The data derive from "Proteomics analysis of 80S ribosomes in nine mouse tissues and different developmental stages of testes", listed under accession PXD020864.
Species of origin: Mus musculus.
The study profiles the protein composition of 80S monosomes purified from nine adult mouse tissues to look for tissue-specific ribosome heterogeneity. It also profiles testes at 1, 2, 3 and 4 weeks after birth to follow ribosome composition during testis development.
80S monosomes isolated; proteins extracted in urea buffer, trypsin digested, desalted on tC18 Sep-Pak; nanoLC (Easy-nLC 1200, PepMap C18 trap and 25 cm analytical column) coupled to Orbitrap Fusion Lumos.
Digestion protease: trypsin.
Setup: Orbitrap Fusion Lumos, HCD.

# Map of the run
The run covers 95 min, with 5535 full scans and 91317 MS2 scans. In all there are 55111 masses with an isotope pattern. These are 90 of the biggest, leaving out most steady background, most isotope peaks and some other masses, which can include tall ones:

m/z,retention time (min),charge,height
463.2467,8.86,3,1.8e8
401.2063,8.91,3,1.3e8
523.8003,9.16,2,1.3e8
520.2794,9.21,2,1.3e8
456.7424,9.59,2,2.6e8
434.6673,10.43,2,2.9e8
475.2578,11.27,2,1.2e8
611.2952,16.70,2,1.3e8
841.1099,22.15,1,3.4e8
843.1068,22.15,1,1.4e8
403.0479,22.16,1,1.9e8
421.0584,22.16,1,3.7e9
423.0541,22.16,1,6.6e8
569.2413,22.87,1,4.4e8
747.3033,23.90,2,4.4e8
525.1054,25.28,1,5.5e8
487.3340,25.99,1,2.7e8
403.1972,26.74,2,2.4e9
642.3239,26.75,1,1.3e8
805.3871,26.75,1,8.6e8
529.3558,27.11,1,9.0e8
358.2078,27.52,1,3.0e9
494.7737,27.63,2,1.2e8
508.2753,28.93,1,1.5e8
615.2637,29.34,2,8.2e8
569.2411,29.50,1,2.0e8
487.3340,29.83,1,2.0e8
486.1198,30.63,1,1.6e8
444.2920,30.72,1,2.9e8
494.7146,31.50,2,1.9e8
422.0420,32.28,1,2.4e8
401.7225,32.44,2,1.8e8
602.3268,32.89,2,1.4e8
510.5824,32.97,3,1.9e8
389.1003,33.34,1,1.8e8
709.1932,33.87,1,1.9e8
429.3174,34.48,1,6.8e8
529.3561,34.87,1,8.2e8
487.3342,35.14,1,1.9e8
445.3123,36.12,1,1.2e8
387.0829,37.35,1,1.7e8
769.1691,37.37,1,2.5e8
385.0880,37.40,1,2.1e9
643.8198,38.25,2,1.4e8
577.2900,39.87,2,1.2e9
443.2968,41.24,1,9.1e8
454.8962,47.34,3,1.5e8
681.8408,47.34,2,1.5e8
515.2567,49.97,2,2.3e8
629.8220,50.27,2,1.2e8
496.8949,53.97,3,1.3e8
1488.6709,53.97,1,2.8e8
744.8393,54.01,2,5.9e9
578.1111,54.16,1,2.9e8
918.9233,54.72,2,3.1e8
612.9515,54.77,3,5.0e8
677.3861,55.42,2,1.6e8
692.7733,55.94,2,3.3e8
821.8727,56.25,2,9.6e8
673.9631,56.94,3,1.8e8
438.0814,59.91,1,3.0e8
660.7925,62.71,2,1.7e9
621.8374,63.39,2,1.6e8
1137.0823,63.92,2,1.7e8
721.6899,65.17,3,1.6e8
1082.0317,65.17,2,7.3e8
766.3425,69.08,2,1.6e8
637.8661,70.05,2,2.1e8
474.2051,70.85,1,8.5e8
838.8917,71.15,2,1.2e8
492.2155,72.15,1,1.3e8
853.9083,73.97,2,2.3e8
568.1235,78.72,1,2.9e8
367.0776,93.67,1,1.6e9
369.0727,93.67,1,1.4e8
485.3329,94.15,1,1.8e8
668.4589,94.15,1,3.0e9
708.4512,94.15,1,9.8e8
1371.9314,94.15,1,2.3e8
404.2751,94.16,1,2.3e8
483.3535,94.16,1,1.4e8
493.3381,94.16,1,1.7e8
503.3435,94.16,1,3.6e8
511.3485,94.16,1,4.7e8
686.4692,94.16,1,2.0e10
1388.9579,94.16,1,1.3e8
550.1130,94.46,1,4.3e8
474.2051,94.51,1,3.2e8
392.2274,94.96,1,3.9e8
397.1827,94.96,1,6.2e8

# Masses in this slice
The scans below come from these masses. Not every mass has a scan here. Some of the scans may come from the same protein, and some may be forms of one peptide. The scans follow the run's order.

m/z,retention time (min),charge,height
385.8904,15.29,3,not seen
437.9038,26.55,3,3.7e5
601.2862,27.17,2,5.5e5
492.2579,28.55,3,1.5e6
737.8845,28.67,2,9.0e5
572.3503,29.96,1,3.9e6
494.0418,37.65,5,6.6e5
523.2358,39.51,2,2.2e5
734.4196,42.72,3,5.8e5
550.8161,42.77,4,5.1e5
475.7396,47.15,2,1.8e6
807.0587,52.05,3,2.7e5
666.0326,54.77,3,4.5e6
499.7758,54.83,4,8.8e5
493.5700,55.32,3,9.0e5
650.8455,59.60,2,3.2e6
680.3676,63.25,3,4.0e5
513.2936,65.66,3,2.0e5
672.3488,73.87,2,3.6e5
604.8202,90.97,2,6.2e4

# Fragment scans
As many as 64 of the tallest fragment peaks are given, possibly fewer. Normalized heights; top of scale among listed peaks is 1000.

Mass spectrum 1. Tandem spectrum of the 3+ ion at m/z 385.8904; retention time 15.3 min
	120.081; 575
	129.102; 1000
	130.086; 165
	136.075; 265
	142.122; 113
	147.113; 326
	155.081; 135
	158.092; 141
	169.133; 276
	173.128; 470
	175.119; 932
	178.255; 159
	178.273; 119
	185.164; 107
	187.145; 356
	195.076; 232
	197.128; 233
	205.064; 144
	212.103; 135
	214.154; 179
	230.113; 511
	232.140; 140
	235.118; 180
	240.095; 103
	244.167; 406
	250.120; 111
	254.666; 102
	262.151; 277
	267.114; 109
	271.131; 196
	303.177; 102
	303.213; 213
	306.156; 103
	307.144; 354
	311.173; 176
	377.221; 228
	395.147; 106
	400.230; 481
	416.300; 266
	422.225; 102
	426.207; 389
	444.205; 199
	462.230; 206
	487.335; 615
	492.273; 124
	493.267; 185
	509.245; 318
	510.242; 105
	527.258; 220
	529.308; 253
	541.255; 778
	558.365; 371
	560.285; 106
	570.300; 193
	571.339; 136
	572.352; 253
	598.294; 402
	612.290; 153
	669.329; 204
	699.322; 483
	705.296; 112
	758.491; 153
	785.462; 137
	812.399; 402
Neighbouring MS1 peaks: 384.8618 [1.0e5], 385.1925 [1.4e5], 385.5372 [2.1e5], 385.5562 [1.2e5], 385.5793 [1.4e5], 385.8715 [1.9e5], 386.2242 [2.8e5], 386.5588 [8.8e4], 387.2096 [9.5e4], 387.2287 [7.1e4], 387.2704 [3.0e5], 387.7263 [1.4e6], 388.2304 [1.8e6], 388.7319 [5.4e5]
Marked peaks:
175.119  y1 +R
303.213  y2 +K
416.300  y3 +L
487.335  y4 +A
244.167  y4^2+
558.365  y5 +A
426.207  b3 +(+43.01)-RPE
527.258  b4 +T
598.294  b5 +A
669.329  b6 +A
158.092  y1-NH3
509.245  b4-H2O
570.300  a5
Best hit: (+43.01)-RPETAAALKR [60%]
From: Small ribosomal subunit protein bS6m (Mrps6, P58064), if the peptide is right

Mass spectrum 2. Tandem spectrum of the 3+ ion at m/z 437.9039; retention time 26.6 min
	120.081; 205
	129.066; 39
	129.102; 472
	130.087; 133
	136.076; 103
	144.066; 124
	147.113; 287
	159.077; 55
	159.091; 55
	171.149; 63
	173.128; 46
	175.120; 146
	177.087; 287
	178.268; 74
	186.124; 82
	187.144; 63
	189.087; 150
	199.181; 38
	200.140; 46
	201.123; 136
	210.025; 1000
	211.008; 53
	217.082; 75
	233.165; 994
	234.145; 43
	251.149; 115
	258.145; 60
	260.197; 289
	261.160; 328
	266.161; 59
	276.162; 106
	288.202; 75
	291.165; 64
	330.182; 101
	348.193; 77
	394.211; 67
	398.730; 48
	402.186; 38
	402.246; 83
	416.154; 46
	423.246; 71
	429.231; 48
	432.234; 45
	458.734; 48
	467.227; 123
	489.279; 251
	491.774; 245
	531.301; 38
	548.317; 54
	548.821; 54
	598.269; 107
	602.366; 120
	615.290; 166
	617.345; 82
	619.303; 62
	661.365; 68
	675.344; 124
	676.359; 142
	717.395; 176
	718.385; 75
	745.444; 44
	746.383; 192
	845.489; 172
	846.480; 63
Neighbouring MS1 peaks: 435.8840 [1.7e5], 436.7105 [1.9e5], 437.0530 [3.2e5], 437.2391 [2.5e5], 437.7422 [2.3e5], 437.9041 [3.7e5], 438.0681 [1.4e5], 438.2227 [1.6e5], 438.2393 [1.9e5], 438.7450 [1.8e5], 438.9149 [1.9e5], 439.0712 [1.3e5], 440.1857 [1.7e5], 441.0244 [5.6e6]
Marked peaks:
175.120  y1 +R
288.202  y2 +I
402.246  y3 +N
489.279  y4 +S
602.366  y5 +L
717.395  y6 +D
845.489  y7 +K
423.246  y7^2+
491.774  y8^2+ +H
548.317  y9^2+ +L
217.082  b2 +DT
467.227  b4 +LH
189.087  a2
432.234  prec-NH3^3+
548.821  y9^2+ isotope
Best hit: DTLHKDLSNIR [99%]
From: Immunity-related GTPase family M protein 1 (Irgm1, Q60766)

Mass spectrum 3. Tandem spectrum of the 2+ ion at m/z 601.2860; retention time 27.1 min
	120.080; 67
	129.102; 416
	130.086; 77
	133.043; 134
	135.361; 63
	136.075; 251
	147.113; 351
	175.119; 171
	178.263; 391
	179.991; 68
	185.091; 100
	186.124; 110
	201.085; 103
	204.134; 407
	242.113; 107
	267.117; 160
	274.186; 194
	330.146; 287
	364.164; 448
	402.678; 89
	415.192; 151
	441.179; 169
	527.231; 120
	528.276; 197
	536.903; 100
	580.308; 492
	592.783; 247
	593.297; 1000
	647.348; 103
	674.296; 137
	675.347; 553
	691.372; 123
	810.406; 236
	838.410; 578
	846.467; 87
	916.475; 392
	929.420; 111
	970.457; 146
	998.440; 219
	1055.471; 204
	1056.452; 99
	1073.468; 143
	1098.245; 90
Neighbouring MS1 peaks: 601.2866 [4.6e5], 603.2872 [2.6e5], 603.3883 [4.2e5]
Marked peaks:
147.113  y1 +K
204.134  y2 +G
364.164  y3 +C(+57.02)
527.231  y4 +Y
674.296  y5 +F
415.192  b3 +REE
528.276  b4 +I
675.347  b5 +F
838.410  b6 +Y
998.440  b7 +C(+57.02)
1055.471  b8 +G
129.102  y1-H2O
130.086  y1-NH3
186.124  y2-H2O
647.348  a5
120.080  imm. F
133.043  imm. C(cam)
136.075  imm. Y
Best hit: REEIFYC(+57.02)GK [99%]
From: Aldo-keto reductase family 1 member D1 (Akr1d1, Q8VCX1)

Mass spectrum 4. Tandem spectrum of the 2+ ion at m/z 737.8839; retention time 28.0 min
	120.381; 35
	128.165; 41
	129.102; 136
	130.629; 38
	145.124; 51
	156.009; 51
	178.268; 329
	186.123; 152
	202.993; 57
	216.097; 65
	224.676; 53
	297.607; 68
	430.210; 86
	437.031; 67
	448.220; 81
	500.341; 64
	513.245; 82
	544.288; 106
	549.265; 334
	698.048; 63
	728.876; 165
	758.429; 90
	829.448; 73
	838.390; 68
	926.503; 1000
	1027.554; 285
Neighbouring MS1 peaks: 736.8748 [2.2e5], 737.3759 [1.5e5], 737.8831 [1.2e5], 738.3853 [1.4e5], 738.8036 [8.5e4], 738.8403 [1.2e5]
Marked peaks:
544.288  y5
758.429  y7 +TL
829.448  y8 +A
926.503  y9 +P
1027.554  y10 +T
448.220  b4
549.265  b5 +T
430.210  b4-H2O
728.876  prec-H2O^2+
186.123  internal GK
216.097  internal NT
Best hit: FDGKTPATLGPNTR [90%]
From: UDP-glucuronosyltransferase (Ugt2b36, Q3UEP4)

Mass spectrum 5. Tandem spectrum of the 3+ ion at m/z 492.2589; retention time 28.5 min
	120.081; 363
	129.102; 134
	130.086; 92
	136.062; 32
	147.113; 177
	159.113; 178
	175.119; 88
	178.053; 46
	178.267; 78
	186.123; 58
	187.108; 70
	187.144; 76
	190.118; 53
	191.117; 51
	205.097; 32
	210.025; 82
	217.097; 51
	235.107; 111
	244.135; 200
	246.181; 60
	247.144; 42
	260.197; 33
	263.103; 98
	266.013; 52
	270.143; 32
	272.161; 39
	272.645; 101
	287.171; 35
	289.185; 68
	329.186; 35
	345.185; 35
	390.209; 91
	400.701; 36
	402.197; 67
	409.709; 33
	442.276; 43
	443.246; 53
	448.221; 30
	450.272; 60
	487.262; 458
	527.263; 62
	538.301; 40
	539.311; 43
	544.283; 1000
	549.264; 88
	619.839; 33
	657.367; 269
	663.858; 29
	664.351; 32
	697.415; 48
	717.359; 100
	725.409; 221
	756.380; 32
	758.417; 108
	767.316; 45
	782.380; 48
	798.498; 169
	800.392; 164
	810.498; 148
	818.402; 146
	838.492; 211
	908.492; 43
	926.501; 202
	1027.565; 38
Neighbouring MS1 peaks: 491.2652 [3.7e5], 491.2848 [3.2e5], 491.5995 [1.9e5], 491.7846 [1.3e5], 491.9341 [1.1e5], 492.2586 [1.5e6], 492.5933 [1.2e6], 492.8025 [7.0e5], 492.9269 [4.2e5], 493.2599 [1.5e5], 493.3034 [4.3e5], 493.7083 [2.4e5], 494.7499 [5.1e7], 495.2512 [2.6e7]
Same neutral mass as scan 4, in a different charge state. Recurring here: scan 4's b4, b5, y5, y7 and y9.
Marked peaks:
175.119  y1 +R
390.209  y3 +NT
487.262  y4 +P
244.135  y4^2+
544.283  y5 +G
272.645  y5^2+
657.367  y6 +L
329.186  y6^2+
758.417  y7 +T
926.501  y9 +PA
664.351  y13^2+
263.103  b2 +FD
448.221  b4 +GK
549.264  b5 +T
717.359  b7 +PA
818.402  b8 +T
409.709  b8^2+
908.492  y9-H2O
800.392  b8-H2O
400.701  b8-H2O^2+
235.107  a2
186.123  internal GK
270.143  internal TPA
272.161  internal TLG
287.171  internal GKT
402.197  internal DGKT
120.081  imm. F
Best hit: FDGKTPATLGPNTR [99%]
From: UDP-glucuronosyltransferase (Ugt2b36, Q3UEP4)

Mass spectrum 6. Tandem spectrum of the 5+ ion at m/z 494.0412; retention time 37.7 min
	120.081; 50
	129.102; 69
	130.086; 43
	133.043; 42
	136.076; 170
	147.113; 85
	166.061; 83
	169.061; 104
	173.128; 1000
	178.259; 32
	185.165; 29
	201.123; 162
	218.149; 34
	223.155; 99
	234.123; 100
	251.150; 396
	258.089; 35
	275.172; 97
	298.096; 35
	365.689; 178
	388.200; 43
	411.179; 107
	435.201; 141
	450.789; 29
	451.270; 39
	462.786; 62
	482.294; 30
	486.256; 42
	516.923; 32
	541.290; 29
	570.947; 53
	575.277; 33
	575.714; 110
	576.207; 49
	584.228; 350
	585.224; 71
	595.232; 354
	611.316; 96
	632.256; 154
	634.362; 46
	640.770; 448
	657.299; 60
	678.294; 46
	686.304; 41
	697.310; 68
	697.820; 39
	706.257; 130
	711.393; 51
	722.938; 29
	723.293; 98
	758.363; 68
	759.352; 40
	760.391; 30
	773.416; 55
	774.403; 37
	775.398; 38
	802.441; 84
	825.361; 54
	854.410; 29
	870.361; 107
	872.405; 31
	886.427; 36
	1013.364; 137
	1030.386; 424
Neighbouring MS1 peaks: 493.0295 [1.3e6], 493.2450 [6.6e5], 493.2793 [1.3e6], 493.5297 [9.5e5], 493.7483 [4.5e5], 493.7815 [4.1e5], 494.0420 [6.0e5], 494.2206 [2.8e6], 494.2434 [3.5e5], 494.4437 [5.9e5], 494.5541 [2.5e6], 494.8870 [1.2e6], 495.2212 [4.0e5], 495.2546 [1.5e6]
Marked peaks:
147.113  y1 +K
802.441  y7
570.947  y14^3+
251.150  b2 +HI
657.299  b6
129.102  y1-H2O
130.086  y1-NH3
223.155  a2
136.076  imm. Y
Best hit: HIDGAYVYHNEHEVGEAIREK [90%]
From: Aldo-keto reductase family 1 member D1 (Akr1d1, Q8VCX1)
Apparently also in the isolation window: SLLHC(+57.02)FQC(+57.02)C(+57.02)GAK/3 at m/z 494.22, with b2 201.123, y2 218.149, y3 275.172, y4 435.201, b4 451.270, y5 595.232, y6 723.293, b6 758.363, y7 870.361, b7 886.427, y8 1030.386

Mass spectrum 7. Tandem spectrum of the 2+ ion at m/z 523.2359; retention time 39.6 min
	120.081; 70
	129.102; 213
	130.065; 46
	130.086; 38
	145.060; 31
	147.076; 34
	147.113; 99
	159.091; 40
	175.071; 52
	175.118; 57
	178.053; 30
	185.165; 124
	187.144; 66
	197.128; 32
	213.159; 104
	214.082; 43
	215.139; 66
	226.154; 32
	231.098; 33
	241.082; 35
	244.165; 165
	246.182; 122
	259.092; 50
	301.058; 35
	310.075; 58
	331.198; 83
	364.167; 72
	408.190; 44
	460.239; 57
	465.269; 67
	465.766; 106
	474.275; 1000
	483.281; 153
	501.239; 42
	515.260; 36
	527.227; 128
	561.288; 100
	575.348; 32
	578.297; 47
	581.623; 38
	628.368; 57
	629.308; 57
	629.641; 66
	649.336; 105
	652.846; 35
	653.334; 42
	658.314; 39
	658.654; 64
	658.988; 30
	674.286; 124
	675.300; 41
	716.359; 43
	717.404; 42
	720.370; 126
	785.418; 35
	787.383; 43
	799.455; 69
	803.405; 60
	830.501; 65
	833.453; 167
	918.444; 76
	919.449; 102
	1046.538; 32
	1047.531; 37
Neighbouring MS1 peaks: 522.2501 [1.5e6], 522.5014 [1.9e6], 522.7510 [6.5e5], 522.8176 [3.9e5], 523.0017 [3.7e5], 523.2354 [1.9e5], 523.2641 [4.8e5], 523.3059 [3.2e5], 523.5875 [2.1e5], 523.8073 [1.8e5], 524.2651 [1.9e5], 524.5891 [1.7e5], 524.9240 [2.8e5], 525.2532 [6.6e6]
Compared with scan 3, the neutral mass is about 156.10 Da lighter. Shared peaks include that scan's y1, y3 and y4. Moved by the same mass: that scan's b3 to 259.092 (b2 here).
Marked peaks:
147.113  y1 +K
364.167  y3 +C(+57.02)G
527.227  y4 +Y
787.383  y6 +IF
259.092  b2 +EE
129.102  y1-H2O
130.086  y1-NH3
241.082  b2-H2O
501.239  b4-H2O
231.098  a2
120.081  imm. F
Best hit: EEIFYC(+57.02)GK [90%]
From: Aldo-keto reductase family 1 member D1 (Akr1d1, Q8VCX1)
Apparently also in the isolation window: VLLAAAVC(+57.02)TK/2 at m/z 523.30, with b2 213.159, y3 408.190, y5 578.297, y6 649.336, y7 720.370, y8 833.453

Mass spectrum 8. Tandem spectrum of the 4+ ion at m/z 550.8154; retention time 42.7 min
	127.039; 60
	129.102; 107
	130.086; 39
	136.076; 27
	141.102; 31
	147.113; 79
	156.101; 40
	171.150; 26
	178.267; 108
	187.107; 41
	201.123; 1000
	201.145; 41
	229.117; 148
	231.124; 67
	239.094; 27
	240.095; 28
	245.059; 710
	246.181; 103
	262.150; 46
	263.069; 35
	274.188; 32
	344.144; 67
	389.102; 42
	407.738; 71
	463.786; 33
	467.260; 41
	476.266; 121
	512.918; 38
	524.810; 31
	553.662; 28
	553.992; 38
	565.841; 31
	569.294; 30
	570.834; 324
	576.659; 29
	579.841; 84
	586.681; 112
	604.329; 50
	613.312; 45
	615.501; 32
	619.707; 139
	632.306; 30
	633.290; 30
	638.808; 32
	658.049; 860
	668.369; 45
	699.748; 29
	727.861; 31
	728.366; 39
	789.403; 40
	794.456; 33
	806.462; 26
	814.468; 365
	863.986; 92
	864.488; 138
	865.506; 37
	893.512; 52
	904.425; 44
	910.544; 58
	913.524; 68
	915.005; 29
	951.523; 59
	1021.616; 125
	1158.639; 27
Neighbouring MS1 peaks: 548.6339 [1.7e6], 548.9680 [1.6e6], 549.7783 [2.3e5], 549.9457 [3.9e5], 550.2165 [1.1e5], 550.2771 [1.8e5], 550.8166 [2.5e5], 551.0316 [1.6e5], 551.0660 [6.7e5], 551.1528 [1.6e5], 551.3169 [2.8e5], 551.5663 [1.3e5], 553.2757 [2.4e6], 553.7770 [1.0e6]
Marked peaks:
147.113  y1 +K
246.181  y2 +V
604.329  y5 +TQE
814.468  y7 +PL
407.738  y7^2+
951.523  y8 +H
476.266  y8^2+
553.662  y14^3+
586.681  y15^3+ +V
619.707  y16^3+ +V
658.049  y17^3+ +D
229.117  b2 +DI
344.144  b3 +D
913.524  b16^2+
129.102  y1-H2O
130.086  y1-NH3
467.260  y8-H2O^2+
201.123  a2
569.294  internal PLTQE
553.992  y14^3+ isotope
Best hit: DIDVVRPNIVKHPLTQEVK [99%]
From: Small ribosomal subunit protein bS6m (Mrps6, P58064)

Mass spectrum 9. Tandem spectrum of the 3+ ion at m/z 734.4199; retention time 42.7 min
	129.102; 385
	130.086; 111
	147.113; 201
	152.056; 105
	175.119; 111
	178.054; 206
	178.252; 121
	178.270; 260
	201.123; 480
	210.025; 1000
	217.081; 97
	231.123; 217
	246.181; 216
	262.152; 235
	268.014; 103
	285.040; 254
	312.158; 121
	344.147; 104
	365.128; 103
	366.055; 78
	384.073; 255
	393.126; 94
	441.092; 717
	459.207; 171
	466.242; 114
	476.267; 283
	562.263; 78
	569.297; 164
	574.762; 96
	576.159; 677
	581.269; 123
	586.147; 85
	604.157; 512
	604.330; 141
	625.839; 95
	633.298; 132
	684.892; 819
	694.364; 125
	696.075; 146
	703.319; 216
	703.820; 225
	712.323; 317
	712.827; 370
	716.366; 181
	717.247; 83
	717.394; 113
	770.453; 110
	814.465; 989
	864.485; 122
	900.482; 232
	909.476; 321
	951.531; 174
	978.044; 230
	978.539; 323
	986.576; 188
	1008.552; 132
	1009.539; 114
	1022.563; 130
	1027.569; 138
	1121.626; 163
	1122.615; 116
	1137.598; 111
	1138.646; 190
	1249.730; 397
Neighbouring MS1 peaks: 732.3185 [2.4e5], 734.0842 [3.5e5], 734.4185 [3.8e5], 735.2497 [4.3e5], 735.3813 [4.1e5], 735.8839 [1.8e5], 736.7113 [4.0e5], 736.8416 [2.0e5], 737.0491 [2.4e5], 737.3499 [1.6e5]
Marked peaks:
147.113  y1 +K
246.181  y2 +V
604.330  y5 +TQE
814.465  y7 +PL
951.531  y8 +H
476.267  y8^2+
986.576  y17^2+
344.147  b3 +DID
909.476  b8
1022.563  b9 +I
1121.626  b10 +V
1249.730  b11 +K
978.044  b17^2+
1027.569  b18^2+ +V
129.102  y1-H2O
130.086  y1-NH3
684.892  b12-H2O^2+
201.123  a2
569.297  internal PLTQE
978.539  b17^2+ isotope
Best hit: DIDVVRPNIVKHPLTQEVK selected as M+1 [99%]
From: Small ribosomal subunit protein bS6m (Mrps6, P58064)

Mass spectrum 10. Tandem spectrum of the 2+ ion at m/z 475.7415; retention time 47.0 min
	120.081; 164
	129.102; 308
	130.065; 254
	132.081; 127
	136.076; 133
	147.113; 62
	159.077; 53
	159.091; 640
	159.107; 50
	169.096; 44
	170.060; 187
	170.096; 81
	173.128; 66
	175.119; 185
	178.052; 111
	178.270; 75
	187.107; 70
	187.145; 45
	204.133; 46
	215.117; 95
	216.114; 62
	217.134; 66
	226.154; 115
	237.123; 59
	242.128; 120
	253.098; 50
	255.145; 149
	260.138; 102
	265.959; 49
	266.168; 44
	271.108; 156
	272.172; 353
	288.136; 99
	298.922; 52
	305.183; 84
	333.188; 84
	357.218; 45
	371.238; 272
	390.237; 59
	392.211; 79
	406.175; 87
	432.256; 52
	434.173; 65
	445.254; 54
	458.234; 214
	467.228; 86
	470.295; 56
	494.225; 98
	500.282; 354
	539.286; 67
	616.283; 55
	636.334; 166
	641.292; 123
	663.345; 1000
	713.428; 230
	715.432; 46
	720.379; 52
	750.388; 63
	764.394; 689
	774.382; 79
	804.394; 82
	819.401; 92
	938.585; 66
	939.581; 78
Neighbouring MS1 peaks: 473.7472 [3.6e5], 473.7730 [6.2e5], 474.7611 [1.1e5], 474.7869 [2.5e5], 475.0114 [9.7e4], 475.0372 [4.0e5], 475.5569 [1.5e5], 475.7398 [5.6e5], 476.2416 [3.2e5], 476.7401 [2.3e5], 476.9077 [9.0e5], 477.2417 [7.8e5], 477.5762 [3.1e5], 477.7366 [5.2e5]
Marked peaks:
175.119  y1 +R
272.172  y2 +P
371.238  y3 +V
500.282  y4 +E
663.345  y5 +Y
764.394  y6 +T
288.136  b2 +WT
255.145  y2-NH3
260.138  a2
467.228  prec-NH3^2+
136.076  imm. Y
159.091  imm. W
Best hit: WTYEVPR [99%]
From: UDP-glucuronosyltransferase (Ugt2b36, Q3UEP4)

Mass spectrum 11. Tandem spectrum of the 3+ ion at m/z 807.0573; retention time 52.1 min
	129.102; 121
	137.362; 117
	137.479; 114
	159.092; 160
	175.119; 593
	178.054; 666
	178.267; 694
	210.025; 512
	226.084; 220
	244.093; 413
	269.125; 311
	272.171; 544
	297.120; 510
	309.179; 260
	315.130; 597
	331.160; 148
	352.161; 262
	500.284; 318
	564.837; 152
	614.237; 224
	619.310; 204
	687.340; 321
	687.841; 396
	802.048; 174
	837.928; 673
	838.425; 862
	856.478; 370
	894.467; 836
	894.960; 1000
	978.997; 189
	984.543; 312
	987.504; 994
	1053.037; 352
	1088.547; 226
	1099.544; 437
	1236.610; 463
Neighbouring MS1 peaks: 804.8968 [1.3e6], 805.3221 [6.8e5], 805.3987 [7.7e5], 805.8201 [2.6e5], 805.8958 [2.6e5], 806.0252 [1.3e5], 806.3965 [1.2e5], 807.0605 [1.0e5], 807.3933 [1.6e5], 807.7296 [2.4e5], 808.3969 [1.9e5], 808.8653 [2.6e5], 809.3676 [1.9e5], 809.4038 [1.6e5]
Marked peaks:
175.119  y1 +R
500.284  y4 +PLD
856.478  y7 +PMK
984.543  y8 +Q
1099.544  y9 +D
1236.610  y10 +H
687.340  y11^2+ +H
837.928  y14^2+ +STI
894.467  y15^2+ +L
987.504  y16^2+ +W
1053.037  y17^2+ +M
1088.547  y18^2+ +A
244.093  b2 +EN
315.130  b3 +A
978.997  y16-NH3^2+
226.084  b2-H2O
297.120  b3-H2O
614.237  b5-H2O
159.092  imm. W
687.841  y11^2+ isotope
838.425  y14^2+ isotope
Best hit: ENAMWLSTIHHDQPMKPLDR [99%]
From: UDP-glucuronosyltransferase (Ugt2b36, Q3UEP4)

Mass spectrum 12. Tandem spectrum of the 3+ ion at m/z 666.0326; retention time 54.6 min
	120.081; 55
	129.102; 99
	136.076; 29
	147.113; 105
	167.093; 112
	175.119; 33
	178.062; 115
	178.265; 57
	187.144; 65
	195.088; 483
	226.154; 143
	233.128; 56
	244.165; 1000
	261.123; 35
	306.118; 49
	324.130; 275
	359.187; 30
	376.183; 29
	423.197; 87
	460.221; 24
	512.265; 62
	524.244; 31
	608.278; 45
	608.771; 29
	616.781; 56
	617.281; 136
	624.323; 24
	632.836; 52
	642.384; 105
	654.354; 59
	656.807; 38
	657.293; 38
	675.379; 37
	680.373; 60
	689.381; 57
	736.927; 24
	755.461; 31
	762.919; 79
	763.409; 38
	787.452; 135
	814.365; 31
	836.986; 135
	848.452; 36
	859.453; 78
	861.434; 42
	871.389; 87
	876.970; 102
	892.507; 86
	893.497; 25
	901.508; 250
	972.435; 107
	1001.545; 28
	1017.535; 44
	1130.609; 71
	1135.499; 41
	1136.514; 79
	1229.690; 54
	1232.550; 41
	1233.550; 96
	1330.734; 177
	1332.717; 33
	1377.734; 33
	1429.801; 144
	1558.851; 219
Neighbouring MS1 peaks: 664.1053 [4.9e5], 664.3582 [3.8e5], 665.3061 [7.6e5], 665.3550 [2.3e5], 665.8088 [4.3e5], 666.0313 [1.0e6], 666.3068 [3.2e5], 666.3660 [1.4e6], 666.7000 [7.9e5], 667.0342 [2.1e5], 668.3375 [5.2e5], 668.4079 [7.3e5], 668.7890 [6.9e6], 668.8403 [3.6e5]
Marked peaks:
147.113  y1 +K
244.165  y2 +P
736.927  y13^2+
787.452  y14^2+ +T
836.986  y15^2+ +V
901.508  y16^2+ +E
195.088  b2 +GH
324.130  b3 +E
423.197  b4 +V
524.244  b5 +T
892.507  b8 +VLR
632.836  b12^2+
689.381  b13^2+ +I
762.919  b14^2+ +F
876.970  b16^2+ +LD
129.102  y1-H2O
226.154  y2-H2O
306.118  b3-H2O
624.323  b12-NH3^2+
680.373  b13-H2O^2+
167.093  a2
120.081  imm. F
Best hit: GHEVTVLRPSTSIFLDPK [99%]
From: UDP-glucuronosyltransferase (Ugt2b36, Q3UEP4)

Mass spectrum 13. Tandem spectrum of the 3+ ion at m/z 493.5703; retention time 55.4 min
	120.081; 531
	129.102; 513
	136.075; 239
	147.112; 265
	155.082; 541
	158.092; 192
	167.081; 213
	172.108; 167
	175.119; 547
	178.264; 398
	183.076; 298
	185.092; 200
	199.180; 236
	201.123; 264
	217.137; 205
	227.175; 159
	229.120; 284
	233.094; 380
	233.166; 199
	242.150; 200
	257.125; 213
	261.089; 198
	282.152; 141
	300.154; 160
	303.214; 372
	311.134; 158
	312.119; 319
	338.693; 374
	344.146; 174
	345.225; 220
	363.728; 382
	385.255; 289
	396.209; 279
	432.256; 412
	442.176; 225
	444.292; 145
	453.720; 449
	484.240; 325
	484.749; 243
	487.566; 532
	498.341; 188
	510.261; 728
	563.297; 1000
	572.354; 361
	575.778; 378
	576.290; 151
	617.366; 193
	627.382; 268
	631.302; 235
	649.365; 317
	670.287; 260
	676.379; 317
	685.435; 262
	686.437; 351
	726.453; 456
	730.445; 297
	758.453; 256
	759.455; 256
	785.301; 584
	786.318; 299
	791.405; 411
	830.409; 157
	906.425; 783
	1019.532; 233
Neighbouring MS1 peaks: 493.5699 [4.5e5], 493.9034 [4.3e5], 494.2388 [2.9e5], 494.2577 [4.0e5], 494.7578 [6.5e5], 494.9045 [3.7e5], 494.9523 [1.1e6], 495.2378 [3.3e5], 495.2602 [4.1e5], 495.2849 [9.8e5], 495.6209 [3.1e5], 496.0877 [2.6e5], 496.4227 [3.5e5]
Marked peaks:
175.119  y1 +R
303.214  y2 +K
432.256  y3 +E
563.297  y4 +M
282.152  y4^2+
676.379  y5 +L
338.693  y5^2+
791.405  y6 +D
396.209  y6^2+
906.425  y7 +D
453.720  y7^2+
510.261  y8^2+ +L
575.778  y9^2+ +M
158.092  y1-NH3
631.302  y10-H2O^2+
183.076  b2-NH3
311.134  b3-H2O
312.119  b3-NH3
442.176  b4-H2O
670.287  b6-H2O
172.108  a2
487.566  prec-H2O^3+
233.094  internal EM-CO
261.089  internal EM
344.146  internal LDD
Best hit: QAEMLDDLMEKR [99%]
From: Adenylate kinase 2, mitochondrial (Ak2, Q9WTP6)

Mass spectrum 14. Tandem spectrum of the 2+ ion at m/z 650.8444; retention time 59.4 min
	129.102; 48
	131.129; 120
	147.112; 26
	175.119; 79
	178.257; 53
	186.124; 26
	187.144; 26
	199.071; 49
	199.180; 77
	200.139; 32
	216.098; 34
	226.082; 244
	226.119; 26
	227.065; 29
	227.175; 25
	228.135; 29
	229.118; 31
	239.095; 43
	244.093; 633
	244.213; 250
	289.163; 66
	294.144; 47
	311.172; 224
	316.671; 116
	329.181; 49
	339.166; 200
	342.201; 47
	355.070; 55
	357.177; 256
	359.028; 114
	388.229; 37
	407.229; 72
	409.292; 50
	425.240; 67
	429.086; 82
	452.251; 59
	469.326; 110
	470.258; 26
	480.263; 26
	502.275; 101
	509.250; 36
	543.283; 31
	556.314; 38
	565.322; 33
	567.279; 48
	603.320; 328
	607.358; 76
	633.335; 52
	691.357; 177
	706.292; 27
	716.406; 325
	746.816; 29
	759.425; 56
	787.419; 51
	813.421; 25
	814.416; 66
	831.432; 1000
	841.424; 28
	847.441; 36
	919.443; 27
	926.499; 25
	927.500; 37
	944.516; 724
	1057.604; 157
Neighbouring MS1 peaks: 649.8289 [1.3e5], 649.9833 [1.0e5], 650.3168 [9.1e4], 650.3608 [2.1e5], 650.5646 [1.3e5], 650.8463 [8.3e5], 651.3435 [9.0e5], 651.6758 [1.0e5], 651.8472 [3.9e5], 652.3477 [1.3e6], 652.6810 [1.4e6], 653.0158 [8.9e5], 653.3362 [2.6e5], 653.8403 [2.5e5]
Marked peaks:
175.119  y1 +R
289.163  y2 +N
388.229  y3 +V
502.275  y4 +N
603.320  y5 +T
716.406  y6 +L
831.432  y7 +D
944.516  y8 +I
1057.604  y9 +I
244.093  b2 +EN
357.177  b3 +I
470.258  b4 +I
813.421  y7-H2O
926.499  y8-H2O
226.082  b2-H2O
227.065  b2-NH3
339.166  b3-H2O
452.251  b4-H2O
567.279  b5-H2O
216.098  a2
329.181  a3
199.180  internal II-CO
200.139  internal NI-CO
227.175  internal II
228.135  internal NI
229.118  internal ID
342.201  internal IID
Best hit: ENIIDLTNVNR [99%]
From: Major urinary protein 3 (Mup3, P04939)

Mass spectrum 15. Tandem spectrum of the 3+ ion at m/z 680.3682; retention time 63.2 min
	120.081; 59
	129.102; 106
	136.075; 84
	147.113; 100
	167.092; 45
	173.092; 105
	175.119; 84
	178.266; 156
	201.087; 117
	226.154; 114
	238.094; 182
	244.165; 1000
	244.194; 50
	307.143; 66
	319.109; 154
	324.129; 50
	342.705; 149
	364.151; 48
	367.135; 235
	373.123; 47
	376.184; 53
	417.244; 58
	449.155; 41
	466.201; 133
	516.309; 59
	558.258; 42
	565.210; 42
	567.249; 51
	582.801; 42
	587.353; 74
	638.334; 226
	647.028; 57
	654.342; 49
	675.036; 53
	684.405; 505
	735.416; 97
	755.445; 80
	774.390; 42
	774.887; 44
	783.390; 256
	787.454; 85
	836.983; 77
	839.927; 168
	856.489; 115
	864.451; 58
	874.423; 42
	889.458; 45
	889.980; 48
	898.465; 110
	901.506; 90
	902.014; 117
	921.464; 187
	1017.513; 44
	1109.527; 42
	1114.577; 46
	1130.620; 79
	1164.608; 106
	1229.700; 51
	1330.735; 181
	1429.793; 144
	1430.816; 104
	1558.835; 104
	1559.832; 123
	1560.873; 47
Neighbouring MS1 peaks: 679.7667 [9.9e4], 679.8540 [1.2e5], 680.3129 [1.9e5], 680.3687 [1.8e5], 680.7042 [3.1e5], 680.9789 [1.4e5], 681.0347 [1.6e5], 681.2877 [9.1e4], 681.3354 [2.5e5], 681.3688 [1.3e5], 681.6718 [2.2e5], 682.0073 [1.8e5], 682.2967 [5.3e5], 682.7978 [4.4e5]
Marked peaks:
147.113  y1 +K
244.165  y2 +P
787.454  y14^2+
836.983  y15^2+ +V
901.506  y16^2+ +E
647.028  y17^3+ +H
238.094  b2 +(+43.01)-GH
367.135  b3 +E
466.201  b4 +V
567.249  b5 +T
654.342  b12^2+
898.465  b16^2+
129.102  y1-H2O
226.154  y2-H2O
889.458  b16-H2O^2+
376.184  internal FLD
120.081  imm. F
902.014  y16^2+ isotope
Best hit: (+43.01)-GHEVTVLRPSTSIFLDPK [35%]
From: UDP-glucuronosyltransferase (Ugt2b36, Q3UEP4), if the peptide is right

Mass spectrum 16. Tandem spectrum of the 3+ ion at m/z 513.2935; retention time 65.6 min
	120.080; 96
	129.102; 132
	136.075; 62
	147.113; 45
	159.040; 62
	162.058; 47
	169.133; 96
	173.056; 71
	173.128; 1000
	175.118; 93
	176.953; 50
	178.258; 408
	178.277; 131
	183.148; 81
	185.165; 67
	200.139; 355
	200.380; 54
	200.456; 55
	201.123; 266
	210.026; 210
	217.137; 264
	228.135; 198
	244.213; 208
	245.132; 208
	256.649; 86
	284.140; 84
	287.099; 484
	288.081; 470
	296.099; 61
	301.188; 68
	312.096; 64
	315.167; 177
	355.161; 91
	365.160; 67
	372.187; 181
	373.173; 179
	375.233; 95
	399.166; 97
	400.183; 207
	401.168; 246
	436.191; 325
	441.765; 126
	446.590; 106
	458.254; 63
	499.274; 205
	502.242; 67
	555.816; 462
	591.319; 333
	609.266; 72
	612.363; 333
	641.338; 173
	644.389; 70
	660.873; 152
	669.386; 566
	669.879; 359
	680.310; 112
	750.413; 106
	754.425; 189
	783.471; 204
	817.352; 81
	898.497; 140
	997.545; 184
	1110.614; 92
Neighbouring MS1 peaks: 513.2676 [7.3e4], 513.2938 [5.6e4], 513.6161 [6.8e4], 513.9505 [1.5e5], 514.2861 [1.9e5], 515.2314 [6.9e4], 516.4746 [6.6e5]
Marked peaks:
175.118  y1 +R
375.233  y3 +LS
256.649  y4^2+ +H
641.338  y5 +E
754.425  y6 +L
441.765  y7^2+ +K
997.545  y8 +D
499.274  y8^2+
1110.614  y9 +L
555.816  y9^2+
612.363  y10^2+ +I
669.386  y11^2+ +N
446.590  y11^3+
201.123  b2 +SL
315.167  b3 +N
660.873  y11-NH3^2+
173.128  a2
Best hit: SLNILDKLEHLSR [99%]
From: Carboxylesterase 3B (Ces3b, Q8VCU1)

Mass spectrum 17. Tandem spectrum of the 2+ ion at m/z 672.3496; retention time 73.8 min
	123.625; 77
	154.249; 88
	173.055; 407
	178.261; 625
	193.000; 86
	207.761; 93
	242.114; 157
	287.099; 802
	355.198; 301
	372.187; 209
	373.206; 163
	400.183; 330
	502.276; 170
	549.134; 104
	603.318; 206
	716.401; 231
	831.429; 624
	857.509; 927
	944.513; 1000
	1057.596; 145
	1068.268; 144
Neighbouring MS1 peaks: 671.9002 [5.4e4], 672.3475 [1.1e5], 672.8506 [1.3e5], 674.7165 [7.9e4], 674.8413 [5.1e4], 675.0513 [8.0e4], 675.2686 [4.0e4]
Compared with scan 14, this peptide measures about 43.01 Da heavier. Recurring here: that scan's y4, y5, y6, y7, y8 and y9. Shifted by that mass: that scan's b2 to 287.099, b3 to 400.183.
Marked peaks:
502.276  y4
603.318  y5 +T
716.401  y6 +L
831.429  y7 +D
944.513  y8 +I
1057.596  y9 +I
173.055  b1 +(+43.01)-E
287.099  b2 +N
400.183  b3 +I
372.187  a3
Best hit: (+43.01)-ENIIDLTNVNR [90%]
From: Major urinary protein 3 (Mup3, P04939)

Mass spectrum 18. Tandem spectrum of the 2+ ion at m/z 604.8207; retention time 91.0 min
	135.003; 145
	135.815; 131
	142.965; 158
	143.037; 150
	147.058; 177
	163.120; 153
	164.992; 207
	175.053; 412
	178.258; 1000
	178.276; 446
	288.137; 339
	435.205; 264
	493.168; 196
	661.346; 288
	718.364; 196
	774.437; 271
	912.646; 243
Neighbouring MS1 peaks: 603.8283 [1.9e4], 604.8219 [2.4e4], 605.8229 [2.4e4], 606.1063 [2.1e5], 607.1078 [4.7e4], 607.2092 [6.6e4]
Marked peaks:
661.346  y6
774.437  y7 +L
175.053  b1 +(+43.01)-M
288.137  b2 +L
435.205  b3 +F
147.058  a1
Best hit: (+43.01)-MLFLVAQDTK [40%]
From: Immunity-related GTPase family M protein 1 (Irgm1, Q60766), if the peptide is right

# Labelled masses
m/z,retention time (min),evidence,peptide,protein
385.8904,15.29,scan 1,(+43.01)-RPETAAALKR (uncertain),"Mrps6, if the peptide is right"
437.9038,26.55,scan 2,DTLHKDLSNIR,Irgm1
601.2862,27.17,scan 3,REEIFYC(+57.02)GK,Akr1d1
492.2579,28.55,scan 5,FDGKTPATLGPNTR,Ugt2b36
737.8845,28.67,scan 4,FDGKTPATLGPNTR,Ugt2b36
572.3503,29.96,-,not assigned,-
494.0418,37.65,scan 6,HIDGAYVYHNEHEVGEAIREK,Akr1d1
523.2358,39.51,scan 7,EEIFYC(+57.02)GK,Akr1d1
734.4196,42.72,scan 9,DIDVVRPNIVKHPLTQEVK selected as M+1,Mrps6
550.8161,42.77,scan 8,DIDVVRPNIVKHPLTQEVK,Mrps6
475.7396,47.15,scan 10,WTYEVPR,Ugt2b36
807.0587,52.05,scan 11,ENAMWLSTIHHDQPMKPLDR,Ugt2b36
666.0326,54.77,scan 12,GHEVTVLRPSTSIFLDPK,Ugt2b36
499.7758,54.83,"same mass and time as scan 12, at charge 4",GHEVTVLRPSTSIFLDPK,Ugt2b36
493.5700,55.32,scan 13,QAEMLDDLMEKR,Ak2
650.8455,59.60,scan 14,ENIIDLTNVNR,Mup3
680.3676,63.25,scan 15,(+43.01)-GHEVTVLRPSTSIFLDPK (only a guess),"Ugt2b36, if the peptide is right"
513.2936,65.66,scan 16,SLNILDKLEHLSR,Ces3b
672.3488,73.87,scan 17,(+43.01)-ENIIDLTNVNR,Mup3
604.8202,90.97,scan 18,(+43.01)-MLFLVAQDTK (only a guess),"Irgm1, if the peptide is right"

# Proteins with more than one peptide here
- Scans 3, 6 and 7: 3 peptides of Aldo-keto reductase family 1 member D1 (Akr1d1, Q8VCX1). These scans cover residues 50-70 and 78-86 of its 325 residues.
- Scans 4, 5, 10, 11 and 12: 4 peptides of UDP-glucuronosyltransferase (Ugt2b36, Q3UEP4). These scans cover residues 50-67, 97-103, 340-353 and 441-460 of its 530 residues. Scan 15 may belong here too.